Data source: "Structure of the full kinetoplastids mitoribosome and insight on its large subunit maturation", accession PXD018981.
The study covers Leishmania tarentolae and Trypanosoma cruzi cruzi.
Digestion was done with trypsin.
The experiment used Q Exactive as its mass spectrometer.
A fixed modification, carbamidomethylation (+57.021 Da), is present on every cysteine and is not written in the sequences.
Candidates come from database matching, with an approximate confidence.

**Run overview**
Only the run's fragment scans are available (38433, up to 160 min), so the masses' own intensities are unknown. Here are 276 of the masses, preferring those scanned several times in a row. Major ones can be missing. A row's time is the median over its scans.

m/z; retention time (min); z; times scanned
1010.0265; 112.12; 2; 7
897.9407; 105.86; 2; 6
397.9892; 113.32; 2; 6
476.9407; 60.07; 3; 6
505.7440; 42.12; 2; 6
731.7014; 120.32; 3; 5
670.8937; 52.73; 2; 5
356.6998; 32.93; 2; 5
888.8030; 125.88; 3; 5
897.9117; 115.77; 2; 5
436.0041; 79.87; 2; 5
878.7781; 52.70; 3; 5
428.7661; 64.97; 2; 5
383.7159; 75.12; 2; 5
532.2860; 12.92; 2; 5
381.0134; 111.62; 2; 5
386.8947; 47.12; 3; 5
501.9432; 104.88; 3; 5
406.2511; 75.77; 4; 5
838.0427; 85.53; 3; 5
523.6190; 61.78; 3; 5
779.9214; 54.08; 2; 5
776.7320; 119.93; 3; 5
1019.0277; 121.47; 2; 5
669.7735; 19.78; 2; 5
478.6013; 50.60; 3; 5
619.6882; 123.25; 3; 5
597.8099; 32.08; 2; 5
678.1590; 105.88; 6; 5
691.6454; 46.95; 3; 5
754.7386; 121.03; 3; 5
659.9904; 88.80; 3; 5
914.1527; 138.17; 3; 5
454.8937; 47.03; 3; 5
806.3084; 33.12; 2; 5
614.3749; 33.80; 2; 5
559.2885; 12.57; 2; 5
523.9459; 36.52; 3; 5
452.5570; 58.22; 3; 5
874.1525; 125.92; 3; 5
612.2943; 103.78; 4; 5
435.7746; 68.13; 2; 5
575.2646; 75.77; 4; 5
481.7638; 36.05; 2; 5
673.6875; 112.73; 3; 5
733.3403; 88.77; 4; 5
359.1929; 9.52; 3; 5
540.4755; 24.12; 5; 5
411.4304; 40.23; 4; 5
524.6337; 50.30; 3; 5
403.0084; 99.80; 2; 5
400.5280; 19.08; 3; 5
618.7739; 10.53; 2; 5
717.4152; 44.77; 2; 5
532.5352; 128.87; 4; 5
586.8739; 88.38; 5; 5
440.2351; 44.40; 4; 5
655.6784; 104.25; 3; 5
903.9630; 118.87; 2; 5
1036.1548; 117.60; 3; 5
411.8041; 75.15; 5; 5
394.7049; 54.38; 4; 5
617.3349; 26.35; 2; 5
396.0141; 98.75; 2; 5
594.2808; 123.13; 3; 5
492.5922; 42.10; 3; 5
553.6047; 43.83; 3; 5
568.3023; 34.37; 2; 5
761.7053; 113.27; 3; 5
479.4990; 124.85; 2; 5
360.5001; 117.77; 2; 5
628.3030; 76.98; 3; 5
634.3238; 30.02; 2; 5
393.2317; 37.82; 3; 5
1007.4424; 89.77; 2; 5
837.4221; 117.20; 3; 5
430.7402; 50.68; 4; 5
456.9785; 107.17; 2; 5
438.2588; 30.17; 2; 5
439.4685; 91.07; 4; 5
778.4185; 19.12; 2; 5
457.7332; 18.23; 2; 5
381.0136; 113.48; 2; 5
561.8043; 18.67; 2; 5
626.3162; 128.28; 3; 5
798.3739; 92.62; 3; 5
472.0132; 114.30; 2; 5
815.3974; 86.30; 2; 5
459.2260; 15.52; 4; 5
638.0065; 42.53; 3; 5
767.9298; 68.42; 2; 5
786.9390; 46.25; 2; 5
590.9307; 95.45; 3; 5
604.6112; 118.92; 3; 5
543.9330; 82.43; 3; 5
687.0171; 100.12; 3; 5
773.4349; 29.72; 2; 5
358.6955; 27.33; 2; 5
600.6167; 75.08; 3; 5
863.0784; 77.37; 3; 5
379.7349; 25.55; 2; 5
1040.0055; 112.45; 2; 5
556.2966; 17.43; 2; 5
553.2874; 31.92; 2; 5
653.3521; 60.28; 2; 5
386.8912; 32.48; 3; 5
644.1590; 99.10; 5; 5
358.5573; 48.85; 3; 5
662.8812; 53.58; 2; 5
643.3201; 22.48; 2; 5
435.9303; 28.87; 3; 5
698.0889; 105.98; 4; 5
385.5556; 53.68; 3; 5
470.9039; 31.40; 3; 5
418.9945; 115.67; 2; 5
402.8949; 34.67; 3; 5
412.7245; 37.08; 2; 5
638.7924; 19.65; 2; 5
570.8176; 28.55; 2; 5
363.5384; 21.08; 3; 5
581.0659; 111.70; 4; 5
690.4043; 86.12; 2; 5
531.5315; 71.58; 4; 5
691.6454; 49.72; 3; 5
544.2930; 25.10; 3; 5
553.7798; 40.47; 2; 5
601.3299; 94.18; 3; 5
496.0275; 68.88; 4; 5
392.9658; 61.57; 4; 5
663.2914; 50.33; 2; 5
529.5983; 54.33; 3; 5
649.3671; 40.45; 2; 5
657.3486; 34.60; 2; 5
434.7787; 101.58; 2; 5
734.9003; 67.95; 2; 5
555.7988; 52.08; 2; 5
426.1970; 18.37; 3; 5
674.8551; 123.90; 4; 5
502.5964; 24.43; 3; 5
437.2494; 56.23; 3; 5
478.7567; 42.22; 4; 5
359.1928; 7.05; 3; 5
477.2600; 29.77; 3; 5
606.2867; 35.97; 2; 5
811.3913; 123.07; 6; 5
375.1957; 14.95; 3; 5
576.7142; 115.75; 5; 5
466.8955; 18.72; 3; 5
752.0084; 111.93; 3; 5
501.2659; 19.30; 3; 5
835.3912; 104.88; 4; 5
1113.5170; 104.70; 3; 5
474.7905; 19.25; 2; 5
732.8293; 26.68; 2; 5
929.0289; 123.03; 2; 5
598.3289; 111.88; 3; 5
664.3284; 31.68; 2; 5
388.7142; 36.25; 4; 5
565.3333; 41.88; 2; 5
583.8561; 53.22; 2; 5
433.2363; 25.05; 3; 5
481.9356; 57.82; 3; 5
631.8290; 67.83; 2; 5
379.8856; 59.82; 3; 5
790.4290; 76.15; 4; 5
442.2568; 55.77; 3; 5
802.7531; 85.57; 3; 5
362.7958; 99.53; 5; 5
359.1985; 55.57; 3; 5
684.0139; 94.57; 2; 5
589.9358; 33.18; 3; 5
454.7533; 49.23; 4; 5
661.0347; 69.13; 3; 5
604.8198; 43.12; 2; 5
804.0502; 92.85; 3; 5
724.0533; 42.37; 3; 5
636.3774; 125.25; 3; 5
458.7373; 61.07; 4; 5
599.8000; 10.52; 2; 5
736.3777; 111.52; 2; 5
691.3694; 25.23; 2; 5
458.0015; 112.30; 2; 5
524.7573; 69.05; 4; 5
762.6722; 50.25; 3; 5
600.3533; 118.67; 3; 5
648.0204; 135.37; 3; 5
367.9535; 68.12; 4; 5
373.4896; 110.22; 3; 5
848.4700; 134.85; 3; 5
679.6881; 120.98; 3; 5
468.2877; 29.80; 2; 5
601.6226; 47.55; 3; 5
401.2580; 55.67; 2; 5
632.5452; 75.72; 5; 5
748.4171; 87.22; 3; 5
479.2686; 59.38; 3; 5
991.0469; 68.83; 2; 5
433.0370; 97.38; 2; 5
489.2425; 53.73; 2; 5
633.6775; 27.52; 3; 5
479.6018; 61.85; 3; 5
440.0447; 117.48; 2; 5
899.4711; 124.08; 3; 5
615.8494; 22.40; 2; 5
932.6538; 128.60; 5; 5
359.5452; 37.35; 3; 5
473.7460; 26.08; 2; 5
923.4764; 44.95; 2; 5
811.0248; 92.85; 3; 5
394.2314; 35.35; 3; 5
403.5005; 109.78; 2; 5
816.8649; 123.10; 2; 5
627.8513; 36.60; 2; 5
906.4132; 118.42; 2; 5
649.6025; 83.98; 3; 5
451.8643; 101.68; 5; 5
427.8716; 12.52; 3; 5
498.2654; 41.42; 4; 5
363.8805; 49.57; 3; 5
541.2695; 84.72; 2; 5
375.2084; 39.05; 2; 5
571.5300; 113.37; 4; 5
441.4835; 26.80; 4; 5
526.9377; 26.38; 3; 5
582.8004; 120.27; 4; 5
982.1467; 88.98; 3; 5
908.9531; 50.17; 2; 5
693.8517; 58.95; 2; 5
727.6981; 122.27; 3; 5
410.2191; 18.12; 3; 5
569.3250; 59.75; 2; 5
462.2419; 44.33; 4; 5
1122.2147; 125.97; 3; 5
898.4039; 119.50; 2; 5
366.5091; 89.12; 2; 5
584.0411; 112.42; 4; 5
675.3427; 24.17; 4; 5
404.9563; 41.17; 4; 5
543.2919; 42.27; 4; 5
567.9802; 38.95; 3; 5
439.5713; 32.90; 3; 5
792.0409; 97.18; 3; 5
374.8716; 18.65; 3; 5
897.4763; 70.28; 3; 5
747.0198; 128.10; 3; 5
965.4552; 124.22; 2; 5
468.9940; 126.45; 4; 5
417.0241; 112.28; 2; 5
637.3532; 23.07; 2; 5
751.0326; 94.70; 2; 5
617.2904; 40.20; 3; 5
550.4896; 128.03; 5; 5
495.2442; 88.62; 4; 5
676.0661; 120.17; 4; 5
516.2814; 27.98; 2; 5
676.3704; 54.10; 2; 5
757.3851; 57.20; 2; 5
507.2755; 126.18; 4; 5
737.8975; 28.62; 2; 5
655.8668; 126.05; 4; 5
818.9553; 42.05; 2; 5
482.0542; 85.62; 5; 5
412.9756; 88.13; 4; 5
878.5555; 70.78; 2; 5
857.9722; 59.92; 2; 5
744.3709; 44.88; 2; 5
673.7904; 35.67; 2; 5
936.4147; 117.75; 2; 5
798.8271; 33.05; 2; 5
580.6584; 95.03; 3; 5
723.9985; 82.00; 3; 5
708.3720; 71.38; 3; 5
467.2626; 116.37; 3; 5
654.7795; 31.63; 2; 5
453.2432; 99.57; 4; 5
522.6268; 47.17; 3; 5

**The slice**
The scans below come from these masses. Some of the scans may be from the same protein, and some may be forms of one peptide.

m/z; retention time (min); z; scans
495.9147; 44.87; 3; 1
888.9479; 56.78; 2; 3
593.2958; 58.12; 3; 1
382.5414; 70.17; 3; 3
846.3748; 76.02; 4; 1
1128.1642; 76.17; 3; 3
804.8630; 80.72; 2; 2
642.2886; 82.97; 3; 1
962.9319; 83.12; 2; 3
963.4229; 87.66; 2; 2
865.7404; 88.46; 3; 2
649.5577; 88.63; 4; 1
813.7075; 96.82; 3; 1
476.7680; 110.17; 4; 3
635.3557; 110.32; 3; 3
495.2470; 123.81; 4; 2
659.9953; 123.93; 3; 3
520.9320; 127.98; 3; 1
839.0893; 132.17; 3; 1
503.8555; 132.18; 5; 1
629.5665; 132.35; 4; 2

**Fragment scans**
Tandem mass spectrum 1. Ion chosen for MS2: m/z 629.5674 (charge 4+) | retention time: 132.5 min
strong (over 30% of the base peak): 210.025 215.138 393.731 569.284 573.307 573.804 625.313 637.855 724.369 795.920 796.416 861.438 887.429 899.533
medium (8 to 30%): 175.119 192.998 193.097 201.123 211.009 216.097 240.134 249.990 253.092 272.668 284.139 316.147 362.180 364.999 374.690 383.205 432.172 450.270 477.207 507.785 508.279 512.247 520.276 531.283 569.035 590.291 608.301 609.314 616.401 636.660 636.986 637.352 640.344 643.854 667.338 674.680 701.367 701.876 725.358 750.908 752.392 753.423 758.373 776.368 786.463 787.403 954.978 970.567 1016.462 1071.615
Proposed peptide: EIHDLWMSTEKMLDLENRVR
Confidence in the match: high
Protein: Uncharacterized protein (ECC02_009156, A0A7J6XUY3, Trypanosoma cruzi)
Explained peaks:
175.119  y1
272.668  y4++
786.463  y6
393.731  y6++
507.785  y8++
573.307  y9++
637.352  y10++
701.876  y11++
752.392  y12++
795.920  y13++
861.438  y14++
636.660  y15+++
758.373  y18+++
569.035  y18++++
608.301  b5
787.403  y13-NH3++
362.180  b3-H2O
477.207  b4-H2O
590.291  b5-H2O
776.368  b6-H2O
215.138  a2
625.313  p-NH3++++
573.804  y9++ isotope
637.855  y10++ isotope
796.416  y13++ isotope

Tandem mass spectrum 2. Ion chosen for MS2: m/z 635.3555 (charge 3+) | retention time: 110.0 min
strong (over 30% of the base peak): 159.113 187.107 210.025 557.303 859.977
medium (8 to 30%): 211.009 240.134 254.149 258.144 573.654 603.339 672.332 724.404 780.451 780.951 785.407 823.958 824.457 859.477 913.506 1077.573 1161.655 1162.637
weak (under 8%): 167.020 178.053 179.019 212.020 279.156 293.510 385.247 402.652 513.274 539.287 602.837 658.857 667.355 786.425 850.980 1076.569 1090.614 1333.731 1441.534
Proposed peptide: SVASLIEKYKLDPSTPR
Confidence in the match: high
Protein: Uncharacterized protein (ECC02_009156, A0A7J6XUY3, Trypanosoma cruzi)
Explained peaks:
557.303  y5
279.156  y5++
672.332  y6
785.407  y7
913.506  y8
1076.569  y9
602.837  y10++
667.355  y11++
780.451  y13++
823.958  y14++
859.477  y15++
187.107  b2
258.144  b3
539.287  y5-H2O
240.134  b3-H2O
159.113  a2
385.247  int. ASLI
780.951  y13++ isotope
1077.573  y9 isotope

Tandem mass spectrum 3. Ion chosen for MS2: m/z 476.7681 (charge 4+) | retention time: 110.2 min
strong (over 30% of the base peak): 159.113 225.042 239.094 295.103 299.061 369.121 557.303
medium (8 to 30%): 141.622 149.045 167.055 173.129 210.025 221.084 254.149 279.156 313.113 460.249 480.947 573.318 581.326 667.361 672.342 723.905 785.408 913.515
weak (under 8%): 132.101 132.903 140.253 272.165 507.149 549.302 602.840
The same neutral mass as scan 2, at another charge and at about the same time. The peaks in common include that scan's y5, y5++, y6, y7, y8, y10++ and y11++.
Proposed peptide: SVASLIEKYKLDPSTPR
Confidence in the match: high
Protein: Uncharacterized protein (ECC02_009156, A0A7J6XUY3, Trypanosoma cruzi)
Explained peaks:
460.249  y4
557.303  y5
279.156  y5++
672.342  y6
785.408  y7
913.515  y8
602.840  y10++
667.361  y11++
723.905  y12++
573.318  y15+++
159.113  a2
549.302  int. EKYK

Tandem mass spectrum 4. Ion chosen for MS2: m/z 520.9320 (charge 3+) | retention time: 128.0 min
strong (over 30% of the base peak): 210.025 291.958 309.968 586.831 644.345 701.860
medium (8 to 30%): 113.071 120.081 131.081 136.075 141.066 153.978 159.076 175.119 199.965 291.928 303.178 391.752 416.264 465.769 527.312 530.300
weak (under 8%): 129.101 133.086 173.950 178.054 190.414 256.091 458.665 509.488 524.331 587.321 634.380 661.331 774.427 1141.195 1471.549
Proposed peptide: GTDDLERLMNLAGR
Confidence in the match: high
Protein: a variant or close relative of Uncharacterized protein (ECC02_009156, A0A7J6XUY3, Trypanosoma cruzi)
Explained peaks:
175.119  y1
303.178  y3
416.264  y4
530.300  y5
774.427  y7
465.769  y8++
586.831  y10++
644.345  y11++
701.860  y12++
159.076  b2
141.066  b2-H2O
256.091  b3-H2O
131.081  a2

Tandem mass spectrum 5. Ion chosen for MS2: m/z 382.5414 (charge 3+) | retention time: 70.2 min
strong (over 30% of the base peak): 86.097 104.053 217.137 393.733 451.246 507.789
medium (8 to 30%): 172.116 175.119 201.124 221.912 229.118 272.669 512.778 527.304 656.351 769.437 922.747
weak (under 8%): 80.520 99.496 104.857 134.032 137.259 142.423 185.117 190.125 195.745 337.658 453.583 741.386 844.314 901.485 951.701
Compared with scan 1, this peptide measures about 1369.64 Da lighter. Recurring here: that scan's y1, y4++, y6++ and y8++.
Proposed peptide: MLDLENRVR
Confidence in the match: high
Protein: Uncharacterized protein (ECC02_009156, A0A7J6XUY3, Trypanosoma cruzi)
Explained peaks:
175.119  y1
272.669  y4++
393.733  y6++
901.485  y7
451.246  y7++
507.789  y8++
527.304  y4-NH3
656.351  y5-NH3
769.437  y6-NH3
217.137  a2
201.124  int. LD-CO
229.118  int. LD
86.097  imm L/I
104.053  imm M

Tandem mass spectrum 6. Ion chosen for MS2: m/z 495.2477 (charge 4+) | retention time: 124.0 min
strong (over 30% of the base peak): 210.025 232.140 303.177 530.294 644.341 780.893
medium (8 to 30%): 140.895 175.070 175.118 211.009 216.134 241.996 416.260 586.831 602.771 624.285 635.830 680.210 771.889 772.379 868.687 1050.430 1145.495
Against scan 4, this peptide measures about 417.19 Da heavier. The peaks in common include scan 4's y1, y3, y4, y5, y10++ and y11++.
Proposed peptide: DSSKGTDDLERLMNLAGR
Confidence in the match: high
Protein: a variant or close relative of Uncharacterized protein (ECC02_009156, A0A7J6XUY3, Trypanosoma cruzi)
Explained peaks:
175.118  y1
232.140  y2
303.177  y3
416.260  y4
530.294  y5
586.831  y10++
644.341  y11++
780.893  y14++
602.771  b11++
635.830  y11-NH3++
771.889  y14-H2O++
772.379  y14-NH3++
175.070  a2
216.134  int. SK

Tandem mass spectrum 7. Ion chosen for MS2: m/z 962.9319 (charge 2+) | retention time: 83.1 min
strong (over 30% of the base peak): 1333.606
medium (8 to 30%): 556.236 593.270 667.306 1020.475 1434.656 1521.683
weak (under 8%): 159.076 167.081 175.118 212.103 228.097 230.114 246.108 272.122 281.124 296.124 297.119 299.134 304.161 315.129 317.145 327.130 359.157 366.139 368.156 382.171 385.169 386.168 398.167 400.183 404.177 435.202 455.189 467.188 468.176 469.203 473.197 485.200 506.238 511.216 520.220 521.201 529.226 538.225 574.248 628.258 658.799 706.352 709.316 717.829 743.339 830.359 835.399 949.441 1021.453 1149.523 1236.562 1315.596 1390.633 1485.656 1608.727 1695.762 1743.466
Proposed peptide: ASASSSTPSEANEISAMER
Confidence in the match: high
Protein: Uncharacterized protein (ECC02_009156, A0A7J6XUY3, Trypanosoma cruzi)
Explained peaks:
175.118  y1
304.161  y2
435.202  y3
506.238  y4
593.270  y5
706.352  y6
835.399  y7
949.441  y8
1020.475  y9
1149.523  y10
1236.562  y11
1333.606  y12
667.306  y12++
1434.656  y13
717.829  y13++
1521.683  y14
1608.727  y15
1695.762  y16
159.076  b2
230.114  b3
317.145  b4
404.177  b5
1315.596  y12-H2O
658.799  y12-NH3++
709.316  y13-NH3++
212.103  b3-H2O
299.134  b4-H2O
386.168  b5-H2O
473.197  b6-H2O
574.248  b7-H2O
228.097  int. SAS-H2O
246.108  int. SAS
297.119  int. EAN-H2O
315.129  int. EAN
385.169  int. PSEA
628.258  int. PSEANE

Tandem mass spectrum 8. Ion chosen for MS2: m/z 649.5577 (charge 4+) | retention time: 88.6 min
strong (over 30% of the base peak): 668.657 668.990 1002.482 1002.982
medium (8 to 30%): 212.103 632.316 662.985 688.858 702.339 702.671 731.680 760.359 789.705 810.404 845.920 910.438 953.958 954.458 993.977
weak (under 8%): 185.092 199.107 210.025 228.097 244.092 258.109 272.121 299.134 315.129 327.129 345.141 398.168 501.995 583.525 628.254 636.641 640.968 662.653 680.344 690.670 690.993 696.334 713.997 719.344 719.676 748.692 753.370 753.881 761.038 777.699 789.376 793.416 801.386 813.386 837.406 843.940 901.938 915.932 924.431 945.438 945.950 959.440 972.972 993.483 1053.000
Proposed peptide: ASASSSTPSEANEISAMERASEARR
Confidence in the match: fairly high
Protein: Uncharacterized protein (ECC02_009156, A0A7J6XUY3, Trypanosoma cruzi)
Explained peaks:
632.316  y11++
688.858  y12++
753.370  y13++
810.404  y14++
845.920  y15++
910.438  y16++
953.958  y17++
1002.482  y18++
668.657  y18+++
1053.000  y19++
702.339  y19+++
760.359  y21+++
789.376  y22+++
680.344  y12-NH3++
801.386  y14-H2O++
837.406  y15-NH3++
901.938  y16-NH3++
945.438  y17-NH3++
993.483  y18-H2O++
993.977  y18-NH3++
212.103  b3-H2O
299.134  b4-H2O
185.092  int. PS
199.107  int. TP
244.092  int. NE
315.129  int. EAN
628.254  int. PSEANE
668.990  y18+++ isotope
702.671  y19+++ isotope
954.458  y17++ isotope
1002.982  y18++ isotope

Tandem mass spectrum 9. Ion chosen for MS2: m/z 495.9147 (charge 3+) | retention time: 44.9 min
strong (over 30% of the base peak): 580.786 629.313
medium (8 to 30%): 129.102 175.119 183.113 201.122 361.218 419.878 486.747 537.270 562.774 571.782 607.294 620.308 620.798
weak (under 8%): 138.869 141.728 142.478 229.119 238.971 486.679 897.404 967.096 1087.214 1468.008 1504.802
Proposed peptide: LDPSTPRENDVSR
Confidence in the match: high
Protein: Uncharacterized protein (ECC02_009156, A0A7J6XUY3, Trypanosoma cruzi)
Explained peaks:
175.119  y1
361.218  y3
486.747  y8++
537.270  y9++
580.786  y10++
629.313  y11++
419.878  y11+++
229.119  b2
571.782  y10-H2O++
620.308  y11-H2O++
620.798  y11-NH3++
201.122  a2

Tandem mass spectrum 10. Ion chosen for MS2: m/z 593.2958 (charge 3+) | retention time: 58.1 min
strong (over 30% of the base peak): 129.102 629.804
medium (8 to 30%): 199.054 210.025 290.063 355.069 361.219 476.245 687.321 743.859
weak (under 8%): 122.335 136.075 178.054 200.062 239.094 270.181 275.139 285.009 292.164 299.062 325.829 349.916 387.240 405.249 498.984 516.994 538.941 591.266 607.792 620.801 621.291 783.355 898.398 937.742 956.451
Proposed peptide: YKLDPSTPREN[+0.9840]DVSR
Confidence in the match: fairly high
Protein: Uncharacterized protein (ECC02_009156, A0A7J6XUY3, Trypanosoma cruzi)
Explained peaks:
361.219  y3
476.245  y4
591.266  y5
629.804  y11++
687.321  y12++
743.859  y13++
538.941  y14+++
292.164  b2
405.249  b3
620.801  y11-H2O++
621.291  y11-NH3++
275.139  b2-NH3
387.240  b3-H2O
136.075  imm Y

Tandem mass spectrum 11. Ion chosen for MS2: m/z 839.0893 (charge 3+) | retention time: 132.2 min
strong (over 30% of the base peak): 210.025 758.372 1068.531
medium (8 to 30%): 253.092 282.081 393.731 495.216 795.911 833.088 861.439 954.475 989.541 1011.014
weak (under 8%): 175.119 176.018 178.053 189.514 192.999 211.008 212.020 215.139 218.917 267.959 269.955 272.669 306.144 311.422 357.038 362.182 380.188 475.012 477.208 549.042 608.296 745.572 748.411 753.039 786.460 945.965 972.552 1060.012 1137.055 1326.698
Same neutral mass as scan 1, at another charge and at about the same time. Recurring here: scan 1's b5, y1, y4++, y6, y6++, y13++, y14++ and y18+++.
Proposed peptide: EIHDLWMSTEKMLDLENRVR
Confidence in the match: fairly high
Protein: Uncharacterized protein (ECC02_009156, A0A7J6XUY3, Trypanosoma cruzi)
Explained peaks:
175.119  y1
272.669  y4++
786.460  y6
393.731  y6++
795.911  y13++
861.439  y14++
954.475  y15++
1011.014  y16++
1068.531  y17++
1137.055  y18++
758.372  y18+++
380.188  b3
495.216  b4
608.296  b5
945.965  y15-NH3++
1060.012  y17-NH3++
362.182  b3-H2O
477.208  b4-H2O
215.139  a2
833.088  p-H2O+++
253.092  int. HD

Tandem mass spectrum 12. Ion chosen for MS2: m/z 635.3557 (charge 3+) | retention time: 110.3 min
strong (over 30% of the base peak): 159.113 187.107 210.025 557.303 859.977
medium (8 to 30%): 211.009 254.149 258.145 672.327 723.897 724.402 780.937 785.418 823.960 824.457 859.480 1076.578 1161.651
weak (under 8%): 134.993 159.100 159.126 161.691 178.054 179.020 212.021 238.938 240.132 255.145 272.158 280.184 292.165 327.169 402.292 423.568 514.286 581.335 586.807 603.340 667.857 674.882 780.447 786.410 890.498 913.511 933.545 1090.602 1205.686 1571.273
Same precursor as scan 2 and at about the same time. The peaks in common include that scan's y5, y6, y7, y8, y9, y13++, y14++ and y15++.
Proposed peptide: SVASLIEKYKLDPSTPR
Confidence in the match: high
Protein: Uncharacterized protein (ECC02_009156, A0A7J6XUY3, Trypanosoma cruzi)
Explained peaks:
557.303  y5
672.327  y6
785.418  y7
913.511  y8
1076.578  y9
723.897  y12++
780.447  y13++
823.960  y14++
859.480  y15++
187.107  b2
258.145  b3
255.145  y2-NH3
240.132  b3-H2O
327.169  b4-H2O
159.113  a2
254.149  int. ASL-H2O
272.158  int. ASL
292.165  int. KY
724.402  y12++ isotope
824.457  y14++ isotope
859.977  y15++ isotope

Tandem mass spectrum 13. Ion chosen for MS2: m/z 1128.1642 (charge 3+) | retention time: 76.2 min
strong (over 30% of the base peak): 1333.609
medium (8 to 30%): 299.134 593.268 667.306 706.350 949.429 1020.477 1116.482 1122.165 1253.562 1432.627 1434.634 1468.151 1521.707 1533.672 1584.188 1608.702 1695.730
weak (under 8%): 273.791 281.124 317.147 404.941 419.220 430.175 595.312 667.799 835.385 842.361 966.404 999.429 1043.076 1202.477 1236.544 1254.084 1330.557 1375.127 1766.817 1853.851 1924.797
Compared with scan 7, the neutral mass is about 1457.62 Da heavier. Recurring here: that scan's y9, y11, y12, y12++, y13, y14, y15 and y16.
Proposed peptide: NTTMADNESHTGAKASASSSTPSEANEISAMER
Confidence in the match: high
Protein: Uncharacterized protein (ECC02_009156, A0A7J6XUY3, Trypanosoma cruzi)
Explained peaks:
593.268  y5
706.350  y6
835.385  y7
949.429  y8
1020.477  y9
1236.544  y11
1333.609  y12
667.306  y12++
1434.634  y13
1521.707  y14
1608.702  y15
1695.730  y16
1766.817  y17
1853.851  y18
1253.562  y25++
1375.127  y27++
1432.627  y28++
1468.151  y29++
1533.672  y30++
1584.188  y31++
317.147  b3
1202.477  b11
1330.557  b13
299.134  b3-H2O
430.175  b4-H2O
966.404  b20-NH3++
1122.165  p-H2O+++

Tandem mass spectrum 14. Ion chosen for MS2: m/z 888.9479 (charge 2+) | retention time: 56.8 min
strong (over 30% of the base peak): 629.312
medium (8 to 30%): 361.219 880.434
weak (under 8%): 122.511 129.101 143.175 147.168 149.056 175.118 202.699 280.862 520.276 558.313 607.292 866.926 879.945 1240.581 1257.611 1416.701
Against scan 9, the neutral mass is about 291.16 Da heavier. The peaks in common include scan 9's y1, y3 and y11++. Shifted by that mass: that scan's b2 to 520.276 (b4 here).
Proposed peptide: YKLDPSTPRENDVSR
Confidence in the match: low
Protein: Uncharacterized protein (ECC02_009156, A0A7J6XUY3, Trypanosoma cruzi), if the peptide is right
Explained peaks:
175.118  y1
361.219  y3
1257.611  y11
629.312  y11++
520.276  b4
1240.581  y11-NH3
879.945  p-H2O++
880.434  p-NH3++

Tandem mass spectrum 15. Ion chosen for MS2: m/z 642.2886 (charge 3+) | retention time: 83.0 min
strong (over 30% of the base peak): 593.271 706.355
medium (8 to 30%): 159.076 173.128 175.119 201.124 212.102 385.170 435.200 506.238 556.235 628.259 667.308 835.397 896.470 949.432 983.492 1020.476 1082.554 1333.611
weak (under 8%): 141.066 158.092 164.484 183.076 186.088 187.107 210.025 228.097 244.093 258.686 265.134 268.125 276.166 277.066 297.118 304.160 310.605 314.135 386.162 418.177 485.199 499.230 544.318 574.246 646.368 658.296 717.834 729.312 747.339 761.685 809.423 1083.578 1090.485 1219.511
Same neutral mass as scan 7, in a different charge state and at about the same time. The peaks in common include that scan's y5, y6, y7, y8, y9, y12, y12++ and y13++.
Proposed peptide: ASASSSTPSEANEISAMER
Confidence in the match: high
Protein: Uncharacterized protein (ECC02_009156, A0A7J6XUY3, Trypanosoma cruzi)
Explained peaks:
175.119  y1
304.160  y2
435.200  y3
506.238  y4
593.271  y5
706.355  y6
835.397  y7
949.432  y8
1020.476  y9
1333.611  y12
667.308  y12++
717.834  y13++
159.076  b2
1090.485  b12
1219.511  b13
158.092  y1-NH3
418.177  y3-NH3
658.296  y12-H2O++
141.066  b2-H2O
212.102  b3-H2O
386.162  b5-H2O
574.246  b7-H2O
173.128  int. IS-CO
186.088  int. AN
201.124  int. IS
244.093  int. NE
314.135  int. PSE
385.170  int. PSEA
628.259  int. PSEANE

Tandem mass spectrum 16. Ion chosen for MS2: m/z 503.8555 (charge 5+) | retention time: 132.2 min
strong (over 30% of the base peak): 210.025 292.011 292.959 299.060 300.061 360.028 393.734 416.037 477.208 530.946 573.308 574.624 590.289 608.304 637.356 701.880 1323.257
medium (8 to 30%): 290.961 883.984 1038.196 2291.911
Same neutral mass as scan 1, at another charge and at about the same time. Recurring here: scan 1's b5, y6++, y9++, y10++ and y11++.
Proposed peptide: EIHDLWMSTEKMLDLENRVR
Confidence in the match: fairly high
Protein: Uncharacterized protein (ECC02_009156, A0A7J6XUY3, Trypanosoma cruzi)
Explained peaks:
393.734  y6++
573.308  y9++
637.356  y10++
701.880  y11++
530.946  y13+++
574.624  y14+++
608.304  b5
477.208  b4-H2O
590.289  b5-H2O

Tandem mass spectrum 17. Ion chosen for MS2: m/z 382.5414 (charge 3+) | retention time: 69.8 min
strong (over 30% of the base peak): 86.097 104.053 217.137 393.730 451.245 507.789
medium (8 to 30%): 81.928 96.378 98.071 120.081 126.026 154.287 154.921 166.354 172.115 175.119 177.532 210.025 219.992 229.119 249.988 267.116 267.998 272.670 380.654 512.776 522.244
The same precursor as scan 5 and at about the same time. Recurring here: scan 5's y1, y4++, y6++, y7++ and y8++.
Proposed peptide: MLDLENRVR
Confidence in the match: high
Protein: Uncharacterized protein (ECC02_009156, A0A7J6XUY3, Trypanosoma cruzi)
Explained peaks:
175.119  y1
272.670  y4++
393.730  y6++
451.245  y7++
507.789  y8++
217.137  a2
229.119  int. LD
86.097  imm L/I
104.053  imm M

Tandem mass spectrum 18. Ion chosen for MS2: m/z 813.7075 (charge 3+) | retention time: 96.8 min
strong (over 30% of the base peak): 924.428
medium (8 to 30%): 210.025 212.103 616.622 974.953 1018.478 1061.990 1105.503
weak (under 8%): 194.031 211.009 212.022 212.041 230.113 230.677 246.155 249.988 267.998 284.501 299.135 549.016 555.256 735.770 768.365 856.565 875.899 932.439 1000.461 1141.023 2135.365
Against scan 8, this peptide measures about 156.10 Da lighter. Moved by the same mass, divided by the ion's charge: scan 8's y17++ to 875.899 (y16++ here), y18++ to 924.428 (y17++ here), y19++ to 974.953 (y18++ here).
Proposed peptide: ASASSSTPSEANEISAMERASEAR
Confidence in the match: fairly high
Protein: Uncharacterized protein (ECC02_009156, A0A7J6XUY3, Trypanosoma cruzi)
Explained peaks:
246.155  y2
875.899  y16++
924.428  y17++
974.953  y18++
1018.478  y19++
1061.990  y20++
1105.503  y21++
1141.023  y22++
230.113  b3
932.439  y8-NH3
212.103  b3-H2O
299.135  b4-H2O

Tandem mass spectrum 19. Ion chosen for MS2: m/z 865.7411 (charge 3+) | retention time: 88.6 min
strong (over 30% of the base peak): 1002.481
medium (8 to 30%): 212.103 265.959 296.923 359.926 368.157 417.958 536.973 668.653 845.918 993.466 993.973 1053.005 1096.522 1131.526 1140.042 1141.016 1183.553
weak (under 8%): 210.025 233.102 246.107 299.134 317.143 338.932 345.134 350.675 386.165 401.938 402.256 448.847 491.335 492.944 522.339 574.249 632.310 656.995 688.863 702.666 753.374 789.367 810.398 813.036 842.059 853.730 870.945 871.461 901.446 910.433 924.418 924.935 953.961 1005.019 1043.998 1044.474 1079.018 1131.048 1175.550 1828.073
The same neutral mass as scan 8, in a different charge state and at about the same time. Recurring here: scan 8's y13++, y14++, y15++, y16++, y17++, y18++, y19++ and y22+++.
Proposed peptide: ASASSSTPSEANEISAMERASEARR
Confidence in the match: high
Protein: Uncharacterized protein (ECC02_009156, A0A7J6XUY3, Trypanosoma cruzi)
Explained peaks:
402.256  y3
632.310  y11++
688.863  y12++
753.374  y13++
810.398  y14++
845.918  y15++
910.433  y16++
953.961  y17++
1002.481  y18++
1053.005  y19++
1096.522  y20++
1140.042  y21++
1183.553  y22++
789.367  y22+++
842.059  y24+++
317.143  b4
901.446  y16-H2O++
993.466  y18-H2O++
993.973  y18-NH3++
1043.998  y19-H2O++
1044.474  y19-NH3++
1131.048  y21-H2O++
1131.526  y21-NH3++
212.103  b3-H2O
299.134  b4-H2O
386.165  b5-H2O
574.249  b7-H2O
246.107  int. SAS

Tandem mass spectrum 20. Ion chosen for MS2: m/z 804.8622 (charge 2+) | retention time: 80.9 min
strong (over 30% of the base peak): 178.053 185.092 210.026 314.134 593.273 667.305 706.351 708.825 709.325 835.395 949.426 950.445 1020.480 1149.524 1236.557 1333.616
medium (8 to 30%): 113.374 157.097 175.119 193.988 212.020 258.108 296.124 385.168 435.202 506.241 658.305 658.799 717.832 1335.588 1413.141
Relative to scan 15, this peptide measures about 316.13 Da lighter. Recurring here: scan 15's y4, y5, y6, y7, y9, y12, y12++ and y13++.
Proposed peptide: SSTPSEANEISAMER
Confidence in the match: high
Protein: Uncharacterized protein (ECC02_009156, A0A7J6XUY3, Trypanosoma cruzi)
Explained peaks:
175.119  y1
435.202  y3
506.241  y4
593.273  y5
706.351  y6
835.395  y7
1020.480  y9
1149.524  y10
1236.557  y11
1333.616  y12
667.305  y12++
717.832  y13++
658.305  y12-H2O++
658.799  y12-NH3++
708.825  y13-H2O++
709.325  y13-NH3++
258.108  b3-H2O
157.097  int. PS-CO
185.092  int. PS
296.124  int. PSE-H2O
314.134  int. PSE

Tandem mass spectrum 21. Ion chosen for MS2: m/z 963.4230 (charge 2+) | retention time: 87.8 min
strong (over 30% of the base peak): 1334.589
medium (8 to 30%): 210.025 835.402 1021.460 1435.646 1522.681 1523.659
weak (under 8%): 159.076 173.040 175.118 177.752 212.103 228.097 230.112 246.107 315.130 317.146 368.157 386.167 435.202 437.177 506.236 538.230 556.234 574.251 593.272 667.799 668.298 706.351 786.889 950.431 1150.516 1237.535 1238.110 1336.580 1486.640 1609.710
Compared with scan 7, this peptide measures about 0.98 Da heavier. The peaks in common include scan 7's b3, b4, y1, y3, y4, y5, y6 and y7. Shifted by that mass: scan 7's y8 to 950.431, y9 to 1021.460, y10 to 1150.516, y11 to 1237.535, y12 to 1334.589.
Proposed peptide: ASASSSTPSEAN[+0.9840]EISAMER
Confidence in the match: high
Protein: Uncharacterized protein (ECC02_009156, A0A7J6XUY3, Trypanosoma cruzi)
Explained peaks:
175.118  y1
435.202  y3
506.236  y4
593.272  y5
706.351  y6
835.402  y7
950.431  y8
1021.460  y9
1150.516  y10
1237.535  y11
1334.589  y12
667.799  y12++
1435.646  y13
1522.681  y14
1609.710  y15
159.076  b2
230.112  b3
317.146  b4
212.103  b3-H2O
386.167  b5-H2O
574.251  b7-H2O
228.097  int. SAS-H2O
246.107  int. SAS
668.298  y12++ isotope

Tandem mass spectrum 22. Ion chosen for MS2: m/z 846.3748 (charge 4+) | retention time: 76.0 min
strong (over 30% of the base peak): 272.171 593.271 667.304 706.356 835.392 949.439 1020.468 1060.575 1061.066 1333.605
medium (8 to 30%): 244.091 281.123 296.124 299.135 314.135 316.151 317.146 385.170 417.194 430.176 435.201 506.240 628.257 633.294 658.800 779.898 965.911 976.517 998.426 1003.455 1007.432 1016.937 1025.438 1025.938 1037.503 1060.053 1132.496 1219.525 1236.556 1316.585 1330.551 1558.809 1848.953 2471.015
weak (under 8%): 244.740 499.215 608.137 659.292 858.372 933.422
Same neutral mass as scan 13, at another charge and at about the same time. Shared peaks include scan 13's y5, y6, y7, y8, y9, y11, y12 and y12++.
Proposed peptide: NTTMADNESHTGAKASASSSTPSEANEISAMER
Confidence in the match: fairly high
Protein: Uncharacterized protein (ECC02_009156, A0A7J6XUY3, Trypanosoma cruzi)
Explained peaks:
435.201  y3
506.240  y4
593.271  y5
706.356  y6
835.392  y7
949.439  y8
1020.468  y9
1236.556  y11
1333.605  y12
667.304  y12++
317.146  b3
1330.551  b13
1025.438  b21++
417.194  y3-H2O
1003.455  y9-NH3
1132.496  y10-NH3
1219.525  y11-NH3
1316.585  y12-NH3
658.800  y12-NH3++
299.135  b3-H2O
430.176  b4-H2O
965.911  b20-H2O++
1016.937  b21-NH3++
244.091  int. NE
296.124  int. PSE-H2O
314.135  int. PSE
385.170  int. PSEA
499.215  int. PSEAN
628.257  int. PSEANE
1025.938  b21++ isotope

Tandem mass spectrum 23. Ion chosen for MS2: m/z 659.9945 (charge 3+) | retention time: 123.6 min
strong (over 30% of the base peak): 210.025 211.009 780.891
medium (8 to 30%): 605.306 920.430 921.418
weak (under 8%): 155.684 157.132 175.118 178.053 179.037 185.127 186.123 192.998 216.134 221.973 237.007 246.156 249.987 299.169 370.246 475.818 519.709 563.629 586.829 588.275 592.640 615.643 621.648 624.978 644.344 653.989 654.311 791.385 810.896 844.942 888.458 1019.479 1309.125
The same neutral mass as scan 6, at another charge and at about the same time. Recurring here: that scan's y1, y10++, y11++ and y14++.
Proposed peptide: DSSKGTDDLERLMNLAGR
Confidence in the match: fairly high
Protein: a variant or close relative of Uncharacterized protein (ECC02_009156, A0A7J6XUY3, Trypanosoma cruzi)
Explained peaks:
175.118  y1
586.829  y10++
644.344  y11++
780.891  y14++
844.942  y15++
563.629  y15+++
888.458  y16++
592.640  y16+++
621.648  y17+++
653.989  p-H2O+++
654.311  p-NH3+++

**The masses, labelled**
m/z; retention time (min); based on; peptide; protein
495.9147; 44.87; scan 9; LDPSTPRENDVSR; Uncharacterized protein (A0A7J6XUY3)
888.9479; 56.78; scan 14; YKLDPSTPRENDVSR (uncertain); Uncharacterized protein (A0A7J6XUY3), if the peptide is right
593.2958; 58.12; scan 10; YKLDPSTPREN[+0.9840]DVSR; Uncharacterized protein (A0A7J6XUY3)
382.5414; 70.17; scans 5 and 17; MLDLENRVR; Uncharacterized protein (A0A7J6XUY3)
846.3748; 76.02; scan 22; NTTMADNESHTGAKASASSSTPSEANEISAMER; Uncharacterized protein (A0A7J6XUY3)
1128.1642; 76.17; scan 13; NTTMADNESHTGAKASASSSTPSEANEISAMER; Uncharacterized protein (A0A7J6XUY3)
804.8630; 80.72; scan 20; SSTPSEANEISAMER; Uncharacterized protein (A0A7J6XUY3)
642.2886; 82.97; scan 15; ASASSSTPSEANEISAMER; Uncharacterized protein (A0A7J6XUY3)
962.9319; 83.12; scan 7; ASASSSTPSEANEISAMER; Uncharacterized protein (A0A7J6XUY3)
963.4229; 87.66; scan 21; ASASSSTPSEAN[+0.9840]EISAMER; Uncharacterized protein (A0A7J6XUY3)
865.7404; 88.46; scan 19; ASASSSTPSEANEISAMERASEARR; Uncharacterized protein (A0A7J6XUY3)
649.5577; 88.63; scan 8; ASASSSTPSEANEISAMERASEARR; Uncharacterized protein (A0A7J6XUY3)
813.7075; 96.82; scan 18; ASASSSTPSEANEISAMERASEAR; Uncharacterized protein (A0A7J6XUY3)
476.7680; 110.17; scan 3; SVASLIEKYKLDPSTPR; Uncharacterized protein (A0A7J6XUY3)
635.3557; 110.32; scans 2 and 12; SVASLIEKYKLDPSTPR; Uncharacterized protein (A0A7J6XUY3)
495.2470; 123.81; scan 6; DSSKGTDDLERLMNLAGR; a variant or close relative of Uncharacterized protein (A0A7J6XUY3)
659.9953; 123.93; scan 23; DSSKGTDDLERLMNLAGR; a variant or close relative of Uncharacterized protein (A0A7J6XUY3)
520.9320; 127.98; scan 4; GTDDLERLMNLAGR; a variant or close relative of Uncharacterized protein (A0A7J6XUY3)
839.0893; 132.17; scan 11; EIHDLWMSTEKMLDLENRVR; Uncharacterized protein (A0A7J6XUY3)
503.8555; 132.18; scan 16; EIHDLWMSTEKMLDLENRVR; Uncharacterized protein (A0A7J6XUY3)
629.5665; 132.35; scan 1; EIHDLWMSTEKMLDLENRVR; Uncharacterized protein (A0A7J6XUY3)

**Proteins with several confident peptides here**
- Scans 1, 2, 3, 4, 5, 6, 7, 8, 9, 10, 11, 12, 13, 15, 16, 17, 18, 19, 20, 21, 22 and 23: 12 peptides of Uncharacterized protein (ECC02_009156, A0A7J6XUY3, Trypanosoma cruzi) or of its close relatives. Scan 14 may belong here too.